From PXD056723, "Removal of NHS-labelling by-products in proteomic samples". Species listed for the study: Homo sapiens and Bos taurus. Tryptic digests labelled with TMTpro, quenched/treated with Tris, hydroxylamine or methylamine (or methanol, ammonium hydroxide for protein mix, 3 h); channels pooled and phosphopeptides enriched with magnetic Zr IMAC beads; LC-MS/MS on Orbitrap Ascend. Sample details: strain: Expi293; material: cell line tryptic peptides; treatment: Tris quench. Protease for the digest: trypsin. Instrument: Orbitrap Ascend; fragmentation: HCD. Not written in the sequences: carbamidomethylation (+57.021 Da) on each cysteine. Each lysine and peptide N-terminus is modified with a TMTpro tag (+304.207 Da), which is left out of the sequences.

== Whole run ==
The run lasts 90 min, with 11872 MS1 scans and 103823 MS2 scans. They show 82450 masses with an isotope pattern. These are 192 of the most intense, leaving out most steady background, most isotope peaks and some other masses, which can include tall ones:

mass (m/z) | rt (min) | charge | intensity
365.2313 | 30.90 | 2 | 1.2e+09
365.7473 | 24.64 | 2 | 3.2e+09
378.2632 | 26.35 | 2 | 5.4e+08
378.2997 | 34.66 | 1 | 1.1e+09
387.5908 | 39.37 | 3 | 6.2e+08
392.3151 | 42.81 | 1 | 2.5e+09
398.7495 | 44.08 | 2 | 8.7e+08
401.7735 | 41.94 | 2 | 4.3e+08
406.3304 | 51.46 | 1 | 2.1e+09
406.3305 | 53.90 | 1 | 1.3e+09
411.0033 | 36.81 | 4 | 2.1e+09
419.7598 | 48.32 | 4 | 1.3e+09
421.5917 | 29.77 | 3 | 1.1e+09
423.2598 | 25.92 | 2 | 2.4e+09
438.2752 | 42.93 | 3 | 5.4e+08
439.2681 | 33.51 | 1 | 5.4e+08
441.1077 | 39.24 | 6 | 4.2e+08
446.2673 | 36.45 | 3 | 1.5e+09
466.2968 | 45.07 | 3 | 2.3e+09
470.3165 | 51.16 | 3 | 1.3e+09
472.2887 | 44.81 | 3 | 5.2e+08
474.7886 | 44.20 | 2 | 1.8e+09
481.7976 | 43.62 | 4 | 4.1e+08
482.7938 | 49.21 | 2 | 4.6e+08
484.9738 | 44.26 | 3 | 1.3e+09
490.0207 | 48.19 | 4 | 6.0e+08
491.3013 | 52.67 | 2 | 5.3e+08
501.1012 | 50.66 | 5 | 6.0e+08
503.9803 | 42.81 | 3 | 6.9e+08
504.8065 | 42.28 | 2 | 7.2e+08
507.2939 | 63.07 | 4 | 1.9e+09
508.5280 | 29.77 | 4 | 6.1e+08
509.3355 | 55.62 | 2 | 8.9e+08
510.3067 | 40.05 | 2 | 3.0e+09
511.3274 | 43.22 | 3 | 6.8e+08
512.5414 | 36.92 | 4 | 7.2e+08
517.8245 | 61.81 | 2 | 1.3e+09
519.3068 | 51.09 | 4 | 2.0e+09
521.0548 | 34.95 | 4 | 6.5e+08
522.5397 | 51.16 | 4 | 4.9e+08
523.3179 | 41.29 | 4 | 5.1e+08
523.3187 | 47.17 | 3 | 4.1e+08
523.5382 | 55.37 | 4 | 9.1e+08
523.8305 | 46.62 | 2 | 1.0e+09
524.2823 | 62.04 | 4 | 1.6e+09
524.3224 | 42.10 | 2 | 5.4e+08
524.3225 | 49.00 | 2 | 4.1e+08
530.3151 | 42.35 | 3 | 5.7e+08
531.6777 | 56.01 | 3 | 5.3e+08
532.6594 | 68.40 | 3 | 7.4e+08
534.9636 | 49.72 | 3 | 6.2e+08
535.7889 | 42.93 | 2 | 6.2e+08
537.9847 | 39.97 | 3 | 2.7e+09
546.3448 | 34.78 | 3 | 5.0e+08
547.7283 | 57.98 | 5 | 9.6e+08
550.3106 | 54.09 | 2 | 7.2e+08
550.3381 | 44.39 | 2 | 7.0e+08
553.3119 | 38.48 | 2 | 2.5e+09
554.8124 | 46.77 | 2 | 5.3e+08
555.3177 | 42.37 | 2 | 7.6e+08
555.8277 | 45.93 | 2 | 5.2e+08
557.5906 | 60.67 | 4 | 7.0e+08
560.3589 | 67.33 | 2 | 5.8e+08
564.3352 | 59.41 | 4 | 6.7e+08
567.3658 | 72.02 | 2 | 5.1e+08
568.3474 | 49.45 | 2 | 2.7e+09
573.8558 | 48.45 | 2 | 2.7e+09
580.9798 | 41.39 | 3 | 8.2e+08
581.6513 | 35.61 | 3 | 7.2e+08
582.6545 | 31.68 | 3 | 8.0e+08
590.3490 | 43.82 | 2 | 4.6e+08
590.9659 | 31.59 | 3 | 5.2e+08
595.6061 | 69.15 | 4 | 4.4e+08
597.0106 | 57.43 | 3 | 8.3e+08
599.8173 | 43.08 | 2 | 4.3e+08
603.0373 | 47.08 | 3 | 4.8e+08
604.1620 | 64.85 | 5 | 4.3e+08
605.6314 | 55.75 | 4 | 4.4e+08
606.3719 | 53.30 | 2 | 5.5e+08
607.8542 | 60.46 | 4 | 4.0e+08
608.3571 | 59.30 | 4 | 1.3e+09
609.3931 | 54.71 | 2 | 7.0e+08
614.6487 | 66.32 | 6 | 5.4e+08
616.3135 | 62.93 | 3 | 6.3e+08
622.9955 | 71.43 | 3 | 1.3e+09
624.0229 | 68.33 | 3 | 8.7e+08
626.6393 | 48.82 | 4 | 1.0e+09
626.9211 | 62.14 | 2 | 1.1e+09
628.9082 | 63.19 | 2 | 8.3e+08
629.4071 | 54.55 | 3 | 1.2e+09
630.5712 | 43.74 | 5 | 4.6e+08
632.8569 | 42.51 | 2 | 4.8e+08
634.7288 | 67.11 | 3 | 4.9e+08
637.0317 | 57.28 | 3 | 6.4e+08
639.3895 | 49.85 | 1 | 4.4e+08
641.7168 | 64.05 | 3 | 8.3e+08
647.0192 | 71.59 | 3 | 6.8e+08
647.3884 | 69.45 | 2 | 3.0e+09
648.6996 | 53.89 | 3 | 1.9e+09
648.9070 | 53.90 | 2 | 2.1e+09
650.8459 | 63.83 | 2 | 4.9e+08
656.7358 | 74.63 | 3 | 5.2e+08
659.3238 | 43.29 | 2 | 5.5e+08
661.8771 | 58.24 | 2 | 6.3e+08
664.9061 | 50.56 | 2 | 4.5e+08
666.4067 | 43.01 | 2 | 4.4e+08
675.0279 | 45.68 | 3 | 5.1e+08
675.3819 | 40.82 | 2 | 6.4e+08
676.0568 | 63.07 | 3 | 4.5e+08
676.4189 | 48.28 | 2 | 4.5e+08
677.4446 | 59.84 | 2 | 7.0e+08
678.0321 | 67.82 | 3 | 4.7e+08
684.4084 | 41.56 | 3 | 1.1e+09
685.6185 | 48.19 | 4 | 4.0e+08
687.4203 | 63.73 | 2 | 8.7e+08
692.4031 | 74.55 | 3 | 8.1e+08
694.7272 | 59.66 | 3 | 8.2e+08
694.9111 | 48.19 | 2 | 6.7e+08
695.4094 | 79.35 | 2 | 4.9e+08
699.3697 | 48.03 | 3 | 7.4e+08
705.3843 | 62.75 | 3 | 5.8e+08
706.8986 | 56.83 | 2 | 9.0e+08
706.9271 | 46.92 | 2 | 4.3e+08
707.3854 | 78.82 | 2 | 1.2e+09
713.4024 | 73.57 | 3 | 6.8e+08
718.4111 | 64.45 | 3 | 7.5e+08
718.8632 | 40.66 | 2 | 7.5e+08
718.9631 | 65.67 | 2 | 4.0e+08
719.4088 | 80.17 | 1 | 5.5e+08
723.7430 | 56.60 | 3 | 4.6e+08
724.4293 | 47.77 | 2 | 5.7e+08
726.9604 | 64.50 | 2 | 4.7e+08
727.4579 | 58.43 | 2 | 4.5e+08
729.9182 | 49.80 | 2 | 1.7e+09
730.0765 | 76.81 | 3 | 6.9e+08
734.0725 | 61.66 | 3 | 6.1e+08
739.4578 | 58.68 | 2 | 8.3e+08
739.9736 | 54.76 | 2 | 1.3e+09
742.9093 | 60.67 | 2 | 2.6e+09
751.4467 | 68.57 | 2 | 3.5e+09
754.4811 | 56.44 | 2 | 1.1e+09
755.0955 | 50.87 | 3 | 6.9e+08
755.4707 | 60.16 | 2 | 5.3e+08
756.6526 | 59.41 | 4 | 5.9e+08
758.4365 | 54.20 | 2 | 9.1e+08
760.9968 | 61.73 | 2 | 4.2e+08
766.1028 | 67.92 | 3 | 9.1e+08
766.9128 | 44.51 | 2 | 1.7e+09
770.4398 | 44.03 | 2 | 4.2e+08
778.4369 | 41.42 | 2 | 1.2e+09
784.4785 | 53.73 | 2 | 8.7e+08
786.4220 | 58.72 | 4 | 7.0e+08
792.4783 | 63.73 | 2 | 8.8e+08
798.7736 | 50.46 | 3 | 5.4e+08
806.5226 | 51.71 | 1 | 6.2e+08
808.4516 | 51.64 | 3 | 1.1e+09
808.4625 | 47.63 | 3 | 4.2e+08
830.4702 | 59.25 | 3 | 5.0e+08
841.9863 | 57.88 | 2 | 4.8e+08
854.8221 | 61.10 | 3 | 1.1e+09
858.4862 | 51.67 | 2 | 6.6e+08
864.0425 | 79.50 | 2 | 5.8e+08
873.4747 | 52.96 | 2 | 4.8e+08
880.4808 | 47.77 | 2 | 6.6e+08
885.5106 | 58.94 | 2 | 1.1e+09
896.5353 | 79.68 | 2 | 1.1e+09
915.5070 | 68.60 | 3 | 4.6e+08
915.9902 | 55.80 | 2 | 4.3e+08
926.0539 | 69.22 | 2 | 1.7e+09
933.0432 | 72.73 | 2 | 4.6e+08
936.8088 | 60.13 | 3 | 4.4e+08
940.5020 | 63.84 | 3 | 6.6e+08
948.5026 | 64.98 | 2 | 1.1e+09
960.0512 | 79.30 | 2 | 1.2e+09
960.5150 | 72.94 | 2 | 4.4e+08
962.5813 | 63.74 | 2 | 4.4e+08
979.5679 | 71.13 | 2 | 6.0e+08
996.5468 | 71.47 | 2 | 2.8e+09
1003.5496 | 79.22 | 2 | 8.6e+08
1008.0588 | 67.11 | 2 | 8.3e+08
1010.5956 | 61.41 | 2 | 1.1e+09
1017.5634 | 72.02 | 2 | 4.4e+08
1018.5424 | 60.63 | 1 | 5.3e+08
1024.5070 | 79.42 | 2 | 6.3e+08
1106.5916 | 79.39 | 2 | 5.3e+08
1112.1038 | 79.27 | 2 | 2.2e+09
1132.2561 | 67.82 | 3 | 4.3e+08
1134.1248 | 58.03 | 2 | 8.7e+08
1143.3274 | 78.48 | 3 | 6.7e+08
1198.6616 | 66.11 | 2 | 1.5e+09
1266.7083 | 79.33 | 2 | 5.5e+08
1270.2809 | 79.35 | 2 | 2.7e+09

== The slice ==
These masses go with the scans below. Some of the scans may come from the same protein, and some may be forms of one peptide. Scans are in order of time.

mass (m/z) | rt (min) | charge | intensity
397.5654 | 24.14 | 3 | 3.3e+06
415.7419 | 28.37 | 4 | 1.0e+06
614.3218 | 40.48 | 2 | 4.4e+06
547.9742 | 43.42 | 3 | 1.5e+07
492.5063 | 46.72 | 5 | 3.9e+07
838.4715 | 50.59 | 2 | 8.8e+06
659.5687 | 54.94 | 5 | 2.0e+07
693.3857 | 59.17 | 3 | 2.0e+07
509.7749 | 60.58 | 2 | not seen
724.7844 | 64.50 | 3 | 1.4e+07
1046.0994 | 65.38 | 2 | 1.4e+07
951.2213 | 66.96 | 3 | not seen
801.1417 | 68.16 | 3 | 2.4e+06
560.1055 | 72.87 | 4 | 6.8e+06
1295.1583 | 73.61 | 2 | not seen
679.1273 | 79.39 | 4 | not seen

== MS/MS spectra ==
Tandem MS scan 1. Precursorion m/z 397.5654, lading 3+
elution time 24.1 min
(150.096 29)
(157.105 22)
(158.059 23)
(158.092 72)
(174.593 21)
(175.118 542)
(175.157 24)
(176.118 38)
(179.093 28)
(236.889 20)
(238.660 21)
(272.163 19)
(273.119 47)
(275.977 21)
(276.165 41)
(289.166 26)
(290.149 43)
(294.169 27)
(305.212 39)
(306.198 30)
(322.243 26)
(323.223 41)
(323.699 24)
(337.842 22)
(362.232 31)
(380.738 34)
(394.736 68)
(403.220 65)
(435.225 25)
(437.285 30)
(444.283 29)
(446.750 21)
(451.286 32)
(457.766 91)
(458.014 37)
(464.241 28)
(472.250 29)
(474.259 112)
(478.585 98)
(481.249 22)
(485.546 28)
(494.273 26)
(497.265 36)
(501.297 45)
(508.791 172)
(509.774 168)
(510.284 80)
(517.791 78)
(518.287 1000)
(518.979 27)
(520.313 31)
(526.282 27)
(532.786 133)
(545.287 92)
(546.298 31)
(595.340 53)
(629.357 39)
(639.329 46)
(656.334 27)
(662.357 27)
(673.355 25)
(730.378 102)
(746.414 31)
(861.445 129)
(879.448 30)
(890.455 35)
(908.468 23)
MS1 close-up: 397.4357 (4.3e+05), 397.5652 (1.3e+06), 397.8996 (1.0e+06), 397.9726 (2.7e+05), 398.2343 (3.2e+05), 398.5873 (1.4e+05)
Proposed peptide: RGQAALDR
Estimated probability: 99%
Ion assignments: y1 at 175.12; y2 at 290.15; y3 at 403.22; y4 at 474.26; y6 at 673.36; y7 at 730.38; b3^2 at 323.70; b5^2 at 394.74; b7^2 at 508.79; y1-NH3 at 158.09; y2-NH3 at 273.12; y6-NH3 at 656.33; b3-NH3 at 629.36; whole tag at 305.21

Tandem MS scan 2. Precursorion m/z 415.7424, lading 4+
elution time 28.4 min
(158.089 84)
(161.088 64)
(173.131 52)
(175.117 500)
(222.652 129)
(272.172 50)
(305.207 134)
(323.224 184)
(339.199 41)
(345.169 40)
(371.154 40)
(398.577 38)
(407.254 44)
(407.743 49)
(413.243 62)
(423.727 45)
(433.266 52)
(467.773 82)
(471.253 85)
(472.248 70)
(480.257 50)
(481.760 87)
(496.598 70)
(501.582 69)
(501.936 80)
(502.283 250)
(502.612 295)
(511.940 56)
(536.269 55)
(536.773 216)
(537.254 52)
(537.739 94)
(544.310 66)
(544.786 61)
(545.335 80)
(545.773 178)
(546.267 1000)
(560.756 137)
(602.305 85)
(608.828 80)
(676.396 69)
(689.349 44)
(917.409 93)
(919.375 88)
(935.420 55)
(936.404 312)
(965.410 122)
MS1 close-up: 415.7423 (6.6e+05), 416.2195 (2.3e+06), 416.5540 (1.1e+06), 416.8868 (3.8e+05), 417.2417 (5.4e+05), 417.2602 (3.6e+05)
Proposed peptide: QRQELQELRR
Estimated probability: 45%
Other possibilities: something unlisted 55%
Ion assignments: y1 at 175.12; y3^2 at 222.65; y6^2 at 407.74; y6^3 at 272.17; b1 at 433.27; b6^2 at 544.31; b7^2 at 608.83; y1-NH3 at 158.09

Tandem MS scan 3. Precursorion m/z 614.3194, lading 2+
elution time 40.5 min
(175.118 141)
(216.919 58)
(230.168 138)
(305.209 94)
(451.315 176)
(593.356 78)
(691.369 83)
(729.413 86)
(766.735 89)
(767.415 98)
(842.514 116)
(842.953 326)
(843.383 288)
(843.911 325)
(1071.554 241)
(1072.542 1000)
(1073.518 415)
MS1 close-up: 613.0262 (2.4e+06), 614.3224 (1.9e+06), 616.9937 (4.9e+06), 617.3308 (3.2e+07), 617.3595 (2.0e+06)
Proposed peptide: none found

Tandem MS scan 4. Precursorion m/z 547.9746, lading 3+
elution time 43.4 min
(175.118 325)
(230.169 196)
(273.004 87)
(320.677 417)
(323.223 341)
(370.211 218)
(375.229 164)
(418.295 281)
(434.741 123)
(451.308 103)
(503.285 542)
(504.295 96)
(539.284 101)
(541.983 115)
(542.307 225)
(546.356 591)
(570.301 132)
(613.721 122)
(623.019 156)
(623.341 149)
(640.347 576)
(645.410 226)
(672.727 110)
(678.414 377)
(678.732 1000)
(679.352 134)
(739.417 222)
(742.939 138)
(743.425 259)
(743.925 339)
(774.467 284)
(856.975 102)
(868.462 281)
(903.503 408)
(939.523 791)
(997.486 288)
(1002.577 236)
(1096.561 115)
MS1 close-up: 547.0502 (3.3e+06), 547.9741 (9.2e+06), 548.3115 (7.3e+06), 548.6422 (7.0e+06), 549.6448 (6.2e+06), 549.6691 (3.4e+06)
Proposed peptide: LQVEEVHQLSR
Estimated probability: 99%
Ion assignments: y1 at 175.12; y3 at 375.23; y4 at 503.29; y5 at 640.35; y5^2 at 320.68; y6 at 739.42; y6^2 at 370.21; y7 at 868.46; y7^2 at 434.74; y8 at 997.49; y9 at 1096.56; b1 at 418.30; b2 at 546.36; b3 at 645.41; b4 at 774.47; b5 at 903.50; b6 at 1002.58; p-H2O^3 at 541.98; p-NH3^3 at 542.31

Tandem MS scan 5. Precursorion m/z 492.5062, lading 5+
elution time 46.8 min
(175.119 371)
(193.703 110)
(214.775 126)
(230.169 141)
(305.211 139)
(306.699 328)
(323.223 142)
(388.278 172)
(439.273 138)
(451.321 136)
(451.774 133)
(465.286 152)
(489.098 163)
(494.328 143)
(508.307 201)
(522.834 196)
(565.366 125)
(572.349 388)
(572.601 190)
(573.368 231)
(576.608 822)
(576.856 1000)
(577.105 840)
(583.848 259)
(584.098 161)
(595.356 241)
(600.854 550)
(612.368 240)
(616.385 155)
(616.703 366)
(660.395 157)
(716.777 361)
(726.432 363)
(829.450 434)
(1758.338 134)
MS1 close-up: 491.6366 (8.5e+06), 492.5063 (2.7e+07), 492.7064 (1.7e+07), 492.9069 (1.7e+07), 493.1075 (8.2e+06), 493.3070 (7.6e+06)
Proposed peptide: VLRDNIQGITKPAIRR
Estimated probability: 90%
Ion assignments: y1 at 175.12; y5^2 at 306.70; y7^2 at 573.37; b5^2 at 451.77; b6^2 at 508.31; b7^2 at 572.35; b8^2 at 600.85; b11^3 at 616.39; y5-NH3 at 595.36; p-NH3^5 at 489.10

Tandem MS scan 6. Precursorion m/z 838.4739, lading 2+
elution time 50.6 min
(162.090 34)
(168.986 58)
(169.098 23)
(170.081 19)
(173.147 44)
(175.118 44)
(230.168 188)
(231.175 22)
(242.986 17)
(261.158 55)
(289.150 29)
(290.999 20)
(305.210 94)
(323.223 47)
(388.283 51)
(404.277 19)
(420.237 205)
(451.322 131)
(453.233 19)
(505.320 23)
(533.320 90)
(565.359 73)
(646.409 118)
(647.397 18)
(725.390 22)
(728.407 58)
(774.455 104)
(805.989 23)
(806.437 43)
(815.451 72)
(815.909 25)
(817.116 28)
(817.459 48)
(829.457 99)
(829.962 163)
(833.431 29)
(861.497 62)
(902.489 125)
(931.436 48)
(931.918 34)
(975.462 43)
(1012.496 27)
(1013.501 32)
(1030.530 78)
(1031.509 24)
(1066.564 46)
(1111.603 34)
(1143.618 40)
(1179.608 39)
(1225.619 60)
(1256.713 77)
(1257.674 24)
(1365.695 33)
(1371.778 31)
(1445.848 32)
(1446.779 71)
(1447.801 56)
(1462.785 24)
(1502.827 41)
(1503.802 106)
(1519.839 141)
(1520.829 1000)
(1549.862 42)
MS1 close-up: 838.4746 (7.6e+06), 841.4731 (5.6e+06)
Proposed peptide: DLLQSSYNK
Estimated probability: 99%
Ion assignments: y1 at 451.32; y2 at 565.36; y3 at 728.41; y4 at 815.45; y5 at 902.49; y6 at 1030.53; y7 at 1143.62; y8 at 1256.71; b1 at 420.24; b2 at 533.32; b3 at 646.41; b4 at 774.46; b5 at 861.50; b7 at 1111.60; b8 at 1225.62; y6-NH3 at 1013.50; a2 at 505.32; p-H2O^2 at 829.46; p-NH3^2 at 829.96; whole tag at 305.21

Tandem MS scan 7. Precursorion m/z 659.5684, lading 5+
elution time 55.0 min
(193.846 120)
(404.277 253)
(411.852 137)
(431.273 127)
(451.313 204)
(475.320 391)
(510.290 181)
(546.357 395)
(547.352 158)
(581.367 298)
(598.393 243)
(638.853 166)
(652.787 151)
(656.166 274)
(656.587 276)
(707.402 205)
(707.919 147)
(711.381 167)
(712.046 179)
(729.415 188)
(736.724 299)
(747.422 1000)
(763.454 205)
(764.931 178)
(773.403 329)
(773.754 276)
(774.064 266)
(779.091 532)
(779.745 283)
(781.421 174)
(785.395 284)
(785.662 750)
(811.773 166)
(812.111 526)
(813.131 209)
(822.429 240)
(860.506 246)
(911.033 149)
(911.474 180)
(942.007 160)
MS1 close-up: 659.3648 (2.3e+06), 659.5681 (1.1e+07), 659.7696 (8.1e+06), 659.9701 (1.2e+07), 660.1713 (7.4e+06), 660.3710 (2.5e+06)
Proposed peptide: VAASNIVQMKDDHDKMFK
Estimated probability: 99%
Ion assignments: y1 at 451.31; y2 at 598.39; y3 at 729.42; y4^2 at 581.37; y6^2 at 707.40; y7^2 at 764.93; y7^3 at 510.29; y8^2 at 822.43; y11^3 at 779.09; y12^3 at 812.11; b1 at 404.28; b2 at 475.32; b3 at 546.36; b5 at 747.42; b6 at 860.51; p-NH3^5 at 656.17

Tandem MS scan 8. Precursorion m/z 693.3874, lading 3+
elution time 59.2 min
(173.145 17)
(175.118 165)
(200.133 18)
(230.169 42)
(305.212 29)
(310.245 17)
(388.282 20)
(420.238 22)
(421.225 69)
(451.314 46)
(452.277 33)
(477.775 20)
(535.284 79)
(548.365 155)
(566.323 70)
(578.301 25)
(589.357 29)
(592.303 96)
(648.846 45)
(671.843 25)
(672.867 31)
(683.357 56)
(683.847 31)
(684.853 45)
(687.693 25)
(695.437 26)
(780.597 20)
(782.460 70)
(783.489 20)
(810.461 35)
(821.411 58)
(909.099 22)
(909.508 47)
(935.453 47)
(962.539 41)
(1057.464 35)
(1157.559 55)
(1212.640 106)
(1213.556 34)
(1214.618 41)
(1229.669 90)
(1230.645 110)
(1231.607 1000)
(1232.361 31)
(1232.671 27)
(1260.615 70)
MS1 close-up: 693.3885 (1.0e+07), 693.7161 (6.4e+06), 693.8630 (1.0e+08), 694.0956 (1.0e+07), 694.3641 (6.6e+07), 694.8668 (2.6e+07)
Proposed peptide: NGIHDLDNISFPK
Estimated probability: 99%
Ion assignments: y1 at 451.31; y2 at 548.37; y3 at 695.44; y4 at 782.46; b3 at 589.36; b5^2 at 421.23; b6^2 at 477.78; b7^2 at 535.28; b8^2 at 592.30; b9^2 at 648.85; b10-H2O^2 at 683.36; b10-NH3^2 at 683.85; whole tag at 305.21

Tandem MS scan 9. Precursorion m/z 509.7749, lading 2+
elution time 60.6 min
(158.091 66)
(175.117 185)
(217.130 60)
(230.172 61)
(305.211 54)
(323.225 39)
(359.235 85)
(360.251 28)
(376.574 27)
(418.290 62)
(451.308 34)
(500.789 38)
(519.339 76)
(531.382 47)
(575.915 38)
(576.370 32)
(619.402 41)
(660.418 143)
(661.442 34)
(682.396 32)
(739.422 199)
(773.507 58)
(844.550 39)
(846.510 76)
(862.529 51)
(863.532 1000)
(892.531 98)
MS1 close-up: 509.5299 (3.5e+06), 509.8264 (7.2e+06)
Proposed peptide: unidentified

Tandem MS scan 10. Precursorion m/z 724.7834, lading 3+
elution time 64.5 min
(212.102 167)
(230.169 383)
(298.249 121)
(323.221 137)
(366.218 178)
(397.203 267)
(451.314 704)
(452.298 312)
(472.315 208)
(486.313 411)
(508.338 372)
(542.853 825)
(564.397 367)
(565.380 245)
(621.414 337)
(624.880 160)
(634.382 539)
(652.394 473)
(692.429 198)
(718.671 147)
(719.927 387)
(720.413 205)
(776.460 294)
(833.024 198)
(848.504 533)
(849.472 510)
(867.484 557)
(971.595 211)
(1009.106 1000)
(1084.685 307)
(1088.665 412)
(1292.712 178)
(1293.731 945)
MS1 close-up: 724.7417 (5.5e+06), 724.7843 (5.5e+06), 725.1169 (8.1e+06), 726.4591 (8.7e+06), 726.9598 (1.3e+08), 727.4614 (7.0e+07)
Proposed peptide: KAYLPQELLGK
Estimated probability: 99%
Ion assignments: y1 at 451.31; y2 at 508.34; y3 at 621.41; y7 at 1088.67; b3 at 971.60; b3^2 at 486.31; b4 at 1084.69; b4^2 at 542.85; b7^2 at 719.93; b8^2 at 776.46; b9^2 at 833.02

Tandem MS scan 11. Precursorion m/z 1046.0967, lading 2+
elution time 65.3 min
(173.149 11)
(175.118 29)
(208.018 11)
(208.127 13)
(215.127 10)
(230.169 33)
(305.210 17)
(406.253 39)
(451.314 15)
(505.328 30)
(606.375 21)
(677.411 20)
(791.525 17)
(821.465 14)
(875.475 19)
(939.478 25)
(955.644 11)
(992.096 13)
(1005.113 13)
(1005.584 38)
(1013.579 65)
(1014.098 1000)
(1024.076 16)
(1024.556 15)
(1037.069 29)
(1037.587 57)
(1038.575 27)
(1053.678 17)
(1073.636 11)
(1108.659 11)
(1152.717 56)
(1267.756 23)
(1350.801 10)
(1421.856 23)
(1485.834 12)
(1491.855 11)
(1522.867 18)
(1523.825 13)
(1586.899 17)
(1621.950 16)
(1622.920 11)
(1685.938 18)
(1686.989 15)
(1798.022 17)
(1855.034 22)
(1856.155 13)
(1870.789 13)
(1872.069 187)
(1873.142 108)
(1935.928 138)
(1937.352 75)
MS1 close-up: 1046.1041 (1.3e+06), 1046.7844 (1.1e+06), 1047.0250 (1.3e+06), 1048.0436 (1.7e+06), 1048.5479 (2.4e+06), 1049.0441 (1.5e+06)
Proposed peptide: TVTAM[Oxidation]DVVYALKR
Estimated probability: 90%
Ion assignments: y1 at 175.12; y4 at 791.53; y6 at 1053.68; y7 at 1152.72; y8 at 1267.76; y10 at 1485.83; y11 at 1586.90; y12 at 1685.94; b1 at 406.25; b2 at 505.33; b3 at 606.38; b4 at 677.41; b6 at 939.48; y9-CH4SO at 1350.80; y12-CH4SO at 1621.95; b6-CH4SO at 875.48; p-NH3^2 at 1037.59

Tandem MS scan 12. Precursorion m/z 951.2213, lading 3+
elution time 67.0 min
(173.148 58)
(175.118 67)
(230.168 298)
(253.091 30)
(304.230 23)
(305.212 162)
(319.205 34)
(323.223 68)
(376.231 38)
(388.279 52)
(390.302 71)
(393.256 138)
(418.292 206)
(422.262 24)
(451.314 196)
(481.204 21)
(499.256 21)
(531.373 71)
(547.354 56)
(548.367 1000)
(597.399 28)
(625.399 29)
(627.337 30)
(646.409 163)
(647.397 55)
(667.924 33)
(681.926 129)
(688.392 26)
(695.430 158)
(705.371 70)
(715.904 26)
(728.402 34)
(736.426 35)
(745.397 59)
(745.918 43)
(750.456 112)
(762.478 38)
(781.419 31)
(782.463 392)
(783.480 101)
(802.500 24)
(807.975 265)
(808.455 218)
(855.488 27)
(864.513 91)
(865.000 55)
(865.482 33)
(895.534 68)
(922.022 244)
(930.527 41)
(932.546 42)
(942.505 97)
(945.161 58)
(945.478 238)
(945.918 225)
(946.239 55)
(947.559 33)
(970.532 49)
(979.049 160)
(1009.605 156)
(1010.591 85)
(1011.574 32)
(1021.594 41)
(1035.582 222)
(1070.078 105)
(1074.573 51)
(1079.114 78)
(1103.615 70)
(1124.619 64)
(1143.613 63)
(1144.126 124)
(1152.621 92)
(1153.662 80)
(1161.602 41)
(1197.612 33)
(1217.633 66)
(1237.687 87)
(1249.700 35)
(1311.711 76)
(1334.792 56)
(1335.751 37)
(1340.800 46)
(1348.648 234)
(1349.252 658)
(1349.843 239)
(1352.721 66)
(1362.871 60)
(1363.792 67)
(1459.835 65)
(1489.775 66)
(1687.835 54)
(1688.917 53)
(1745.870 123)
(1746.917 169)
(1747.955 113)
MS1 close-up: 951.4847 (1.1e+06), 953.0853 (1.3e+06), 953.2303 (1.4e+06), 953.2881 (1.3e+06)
Against scan 8, this peptide measures about 773.50 Da heavier. The peaks in common include scan 8's y1, y2, y3 and y4. Shifted by that mass, divided by the ion's charge: scan 8's b3 to 1362.87 (b7 here), b5^2 to 807.98 (b9^2 here), b6^2 to 864.51 (b10^2 here), b7^2 to 922.02 (b11^2 here), b8^2 to 979.05 (b12^2 here).
Proposed peptide: IIDKNGIHDLDNISFPK
Estimated probability: 90%
Ion assignments: y1 at 451.31; y2 at 548.37; y3 at 695.43; y4 at 782.46; y5 at 895.53; y6 at 1009.61; y7 at 1124.62; y8 at 1237.69; y9 at 1352.72; y10 at 1489.78; y10^2 at 745.40; y14^2 at 1103.62; b1 at 418.29; b2 at 531.37; b3 at 646.41; b6^2 at 625.40; b7 at 1362.87; b7^2 at 681.93; b8^2 at 750.46; b9^2 at 807.98; b10^2 at 864.51; b11^2 at 922.02; b12^2 at 979.05; b13^2 at 1035.58; b14^2 at 1079.11; y15-NH3^2 at 1152.62; b10-H2O^2 at 855.49; b12-NH3^2 at 970.53; b14-H2O^2 at 1070.08; b15-H2O^2 at 1143.61; b15-NH3^2 at 1144.13; a1 at 390.30; int. HD at 253.09; whole tag at 305.21

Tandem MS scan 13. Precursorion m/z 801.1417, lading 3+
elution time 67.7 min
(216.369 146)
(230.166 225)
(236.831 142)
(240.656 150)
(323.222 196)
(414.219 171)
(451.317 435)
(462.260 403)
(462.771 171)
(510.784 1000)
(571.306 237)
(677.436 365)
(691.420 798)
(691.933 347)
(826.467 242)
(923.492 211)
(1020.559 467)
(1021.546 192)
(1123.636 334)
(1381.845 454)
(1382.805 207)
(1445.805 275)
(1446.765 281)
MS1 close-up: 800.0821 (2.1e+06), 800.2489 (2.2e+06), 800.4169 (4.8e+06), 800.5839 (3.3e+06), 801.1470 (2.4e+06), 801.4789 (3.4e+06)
Proposed peptide: LKVFDGIPPPYDK
Estimated probability: 90%
Ion assignments: y1 at 451.32; y4 at 826.47; y5^2 at 462.26; y6 at 1020.56; y6^2 at 510.78; b7 at 1381.85

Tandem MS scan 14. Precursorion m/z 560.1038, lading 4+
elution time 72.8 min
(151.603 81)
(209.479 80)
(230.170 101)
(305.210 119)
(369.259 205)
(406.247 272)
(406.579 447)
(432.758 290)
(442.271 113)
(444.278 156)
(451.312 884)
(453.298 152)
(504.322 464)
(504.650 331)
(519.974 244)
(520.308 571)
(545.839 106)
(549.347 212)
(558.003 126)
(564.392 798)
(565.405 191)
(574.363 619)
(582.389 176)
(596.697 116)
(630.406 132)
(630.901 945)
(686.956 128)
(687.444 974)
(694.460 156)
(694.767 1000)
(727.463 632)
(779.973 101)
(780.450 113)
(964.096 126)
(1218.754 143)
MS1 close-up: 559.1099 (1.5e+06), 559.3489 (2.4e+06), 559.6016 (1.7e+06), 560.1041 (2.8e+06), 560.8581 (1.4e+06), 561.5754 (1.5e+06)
Proposed peptide: KPALELLHYLK
Estimated probability: 99%
Ion assignments: y1 at 451.31; y2 at 564.39; y3 at 727.46; y4^2 at 432.76; y6^2 at 545.84; b1^2 at 369.26; b3^2 at 453.30; b5^2 at 574.36; b6^2 at 630.90; b7^2 at 687.44; b8^3 at 504.32; whole tag at 305.21

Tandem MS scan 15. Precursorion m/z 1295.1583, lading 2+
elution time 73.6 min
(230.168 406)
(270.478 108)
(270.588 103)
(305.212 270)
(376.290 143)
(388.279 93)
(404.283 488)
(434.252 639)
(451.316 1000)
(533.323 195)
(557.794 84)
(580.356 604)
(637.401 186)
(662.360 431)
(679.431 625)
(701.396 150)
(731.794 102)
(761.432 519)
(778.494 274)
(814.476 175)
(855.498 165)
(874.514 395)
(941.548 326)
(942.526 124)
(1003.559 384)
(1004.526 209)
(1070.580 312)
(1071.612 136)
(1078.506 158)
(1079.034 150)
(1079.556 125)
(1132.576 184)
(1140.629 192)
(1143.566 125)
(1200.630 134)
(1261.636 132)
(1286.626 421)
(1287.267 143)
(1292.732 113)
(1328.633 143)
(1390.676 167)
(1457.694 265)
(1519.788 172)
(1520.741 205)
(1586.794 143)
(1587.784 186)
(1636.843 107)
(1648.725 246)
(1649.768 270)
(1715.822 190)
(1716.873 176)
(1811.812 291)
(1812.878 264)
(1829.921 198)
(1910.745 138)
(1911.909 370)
Proposed peptide: VEEVLEEEEEEYVVEK
Estimated probability: 99%
Ion assignments: y1 at 451.32; y2 at 580.36; y3 at 679.43; y4 at 778.49; y5 at 941.55; y6 at 1070.58; y9 at 1457.69; y10 at 1586.79; y11 at 1715.82; b1 at 404.28; b2 at 533.32; b3 at 662.36; b4 at 761.43; b5 at 874.51; b6 at 1003.56; b7 at 1132.58; b8 at 1261.64; b9 at 1390.68; b12 at 1811.81; a1 at 376.29; p-NH3^2 at 1286.63; whole tag at 305.21; y10 M+1 at 1587.78

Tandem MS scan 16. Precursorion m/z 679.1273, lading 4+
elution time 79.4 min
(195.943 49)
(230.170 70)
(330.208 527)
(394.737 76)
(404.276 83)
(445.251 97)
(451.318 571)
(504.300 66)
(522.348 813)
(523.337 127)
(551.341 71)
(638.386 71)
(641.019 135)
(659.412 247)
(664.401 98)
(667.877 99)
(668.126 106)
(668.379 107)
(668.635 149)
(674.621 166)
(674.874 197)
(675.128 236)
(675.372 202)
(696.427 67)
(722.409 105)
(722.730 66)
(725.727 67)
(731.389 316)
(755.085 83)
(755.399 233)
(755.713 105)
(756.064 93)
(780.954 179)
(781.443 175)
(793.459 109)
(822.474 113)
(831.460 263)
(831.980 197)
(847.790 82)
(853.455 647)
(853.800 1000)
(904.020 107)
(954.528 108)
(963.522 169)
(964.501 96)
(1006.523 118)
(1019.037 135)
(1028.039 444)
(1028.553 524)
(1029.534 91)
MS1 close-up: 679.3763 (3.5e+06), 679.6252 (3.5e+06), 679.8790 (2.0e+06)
Proposed peptide: VFLENVIRDAVTYTEHAK
Estimated probability: 50%
Other possibilities: VFLENVLRDAVTYTEHAK 50%
I/L variants: identical fragment masses.
Ion assignments (best match): y1 at 451.32; y2 at 522.35; y3 at 659.41; y3^2 at 330.21; y4^2 at 394.74; y5^2 at 445.25; y13^2 at 904.02; y14^3 at 641.02; b1 at 404.28; b2 at 551.34; b4 at 793.46; b8^2 at 638.39; b11^2 at 780.95; b12^2 at 831.46; b14^2 at 963.52; b15^2 at 1028.04; b16^3 at 731.39; b17^3 at 755.09; b10-H2O^2 at 722.41; b12-H2O^2 at 822.47; b14-H2O^2 at 954.53; b15-H2O^2 at 1019.04; p-H2O^4 at 674.62; p-NH3^4 at 674.87; p-NH3^4 M+1 at 675.13

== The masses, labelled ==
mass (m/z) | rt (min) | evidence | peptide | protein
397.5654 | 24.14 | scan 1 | RGQAALDR | RPL13A
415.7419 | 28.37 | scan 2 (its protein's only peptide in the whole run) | QRQELQELRR (only a guess) | TRAF4, if the peptide is right (rests on one peptide)
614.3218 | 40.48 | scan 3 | unknown | -
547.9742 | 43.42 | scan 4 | LQVEEVHQLSR | DIABLO
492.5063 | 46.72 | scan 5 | VLRDNIQGITKPAIRR | H4C1
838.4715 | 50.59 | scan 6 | DLLQSSYNK | DAP3
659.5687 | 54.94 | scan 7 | VAASNIVQMKDDHDKMFK | PSMB2
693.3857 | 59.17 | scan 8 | NGIHDLDNISFPK | PSMB2
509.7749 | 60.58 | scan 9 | unknown | -
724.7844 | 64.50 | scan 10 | KAYLPQELLGK | DAP3
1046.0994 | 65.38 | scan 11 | TVTAM[Oxidation]DVVYALKR | H4C1
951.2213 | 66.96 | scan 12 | IIDKNGIHDLDNISFPK | PSMB2
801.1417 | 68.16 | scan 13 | LKVFDGIPPPYDK | RPL13A (or a close relative)
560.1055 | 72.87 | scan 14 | KPALELLHYLK | DAP3
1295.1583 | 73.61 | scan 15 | VEEVLEEEEEEYVVEK | CBX1
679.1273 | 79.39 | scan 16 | VFLENVIRDAVTYTEHAK (I or L uncertain) | H4C1

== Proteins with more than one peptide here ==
- Scans 1 and 13: 2 peptides of Large ribosomal subunit protein uL13 (RPL13A, P40429). These scans cover residues 94-114 of its 203 residues. 1 of the peptides could also come from a close relative.
- Scans 5, 11 and 16: 3 peptides of Histone H4 (H4C1, P62805). These scans cover residues 22-37, 61-78 and 81-93 of its 103 residues.
- Scans 6, 10 and 14: 3 peptides of Small ribosomal subunit protein mS29 (DAP3, P51398). These scans cover residues 103-113, 167-175 and 321-331 of its 398 residues.
- Scans 7, 8 and 12: 3 peptides of Proteasome subunit beta type-2 (PSMB2, P49721). These scans cover residues 20-37 and 182-198 of its 201 residues.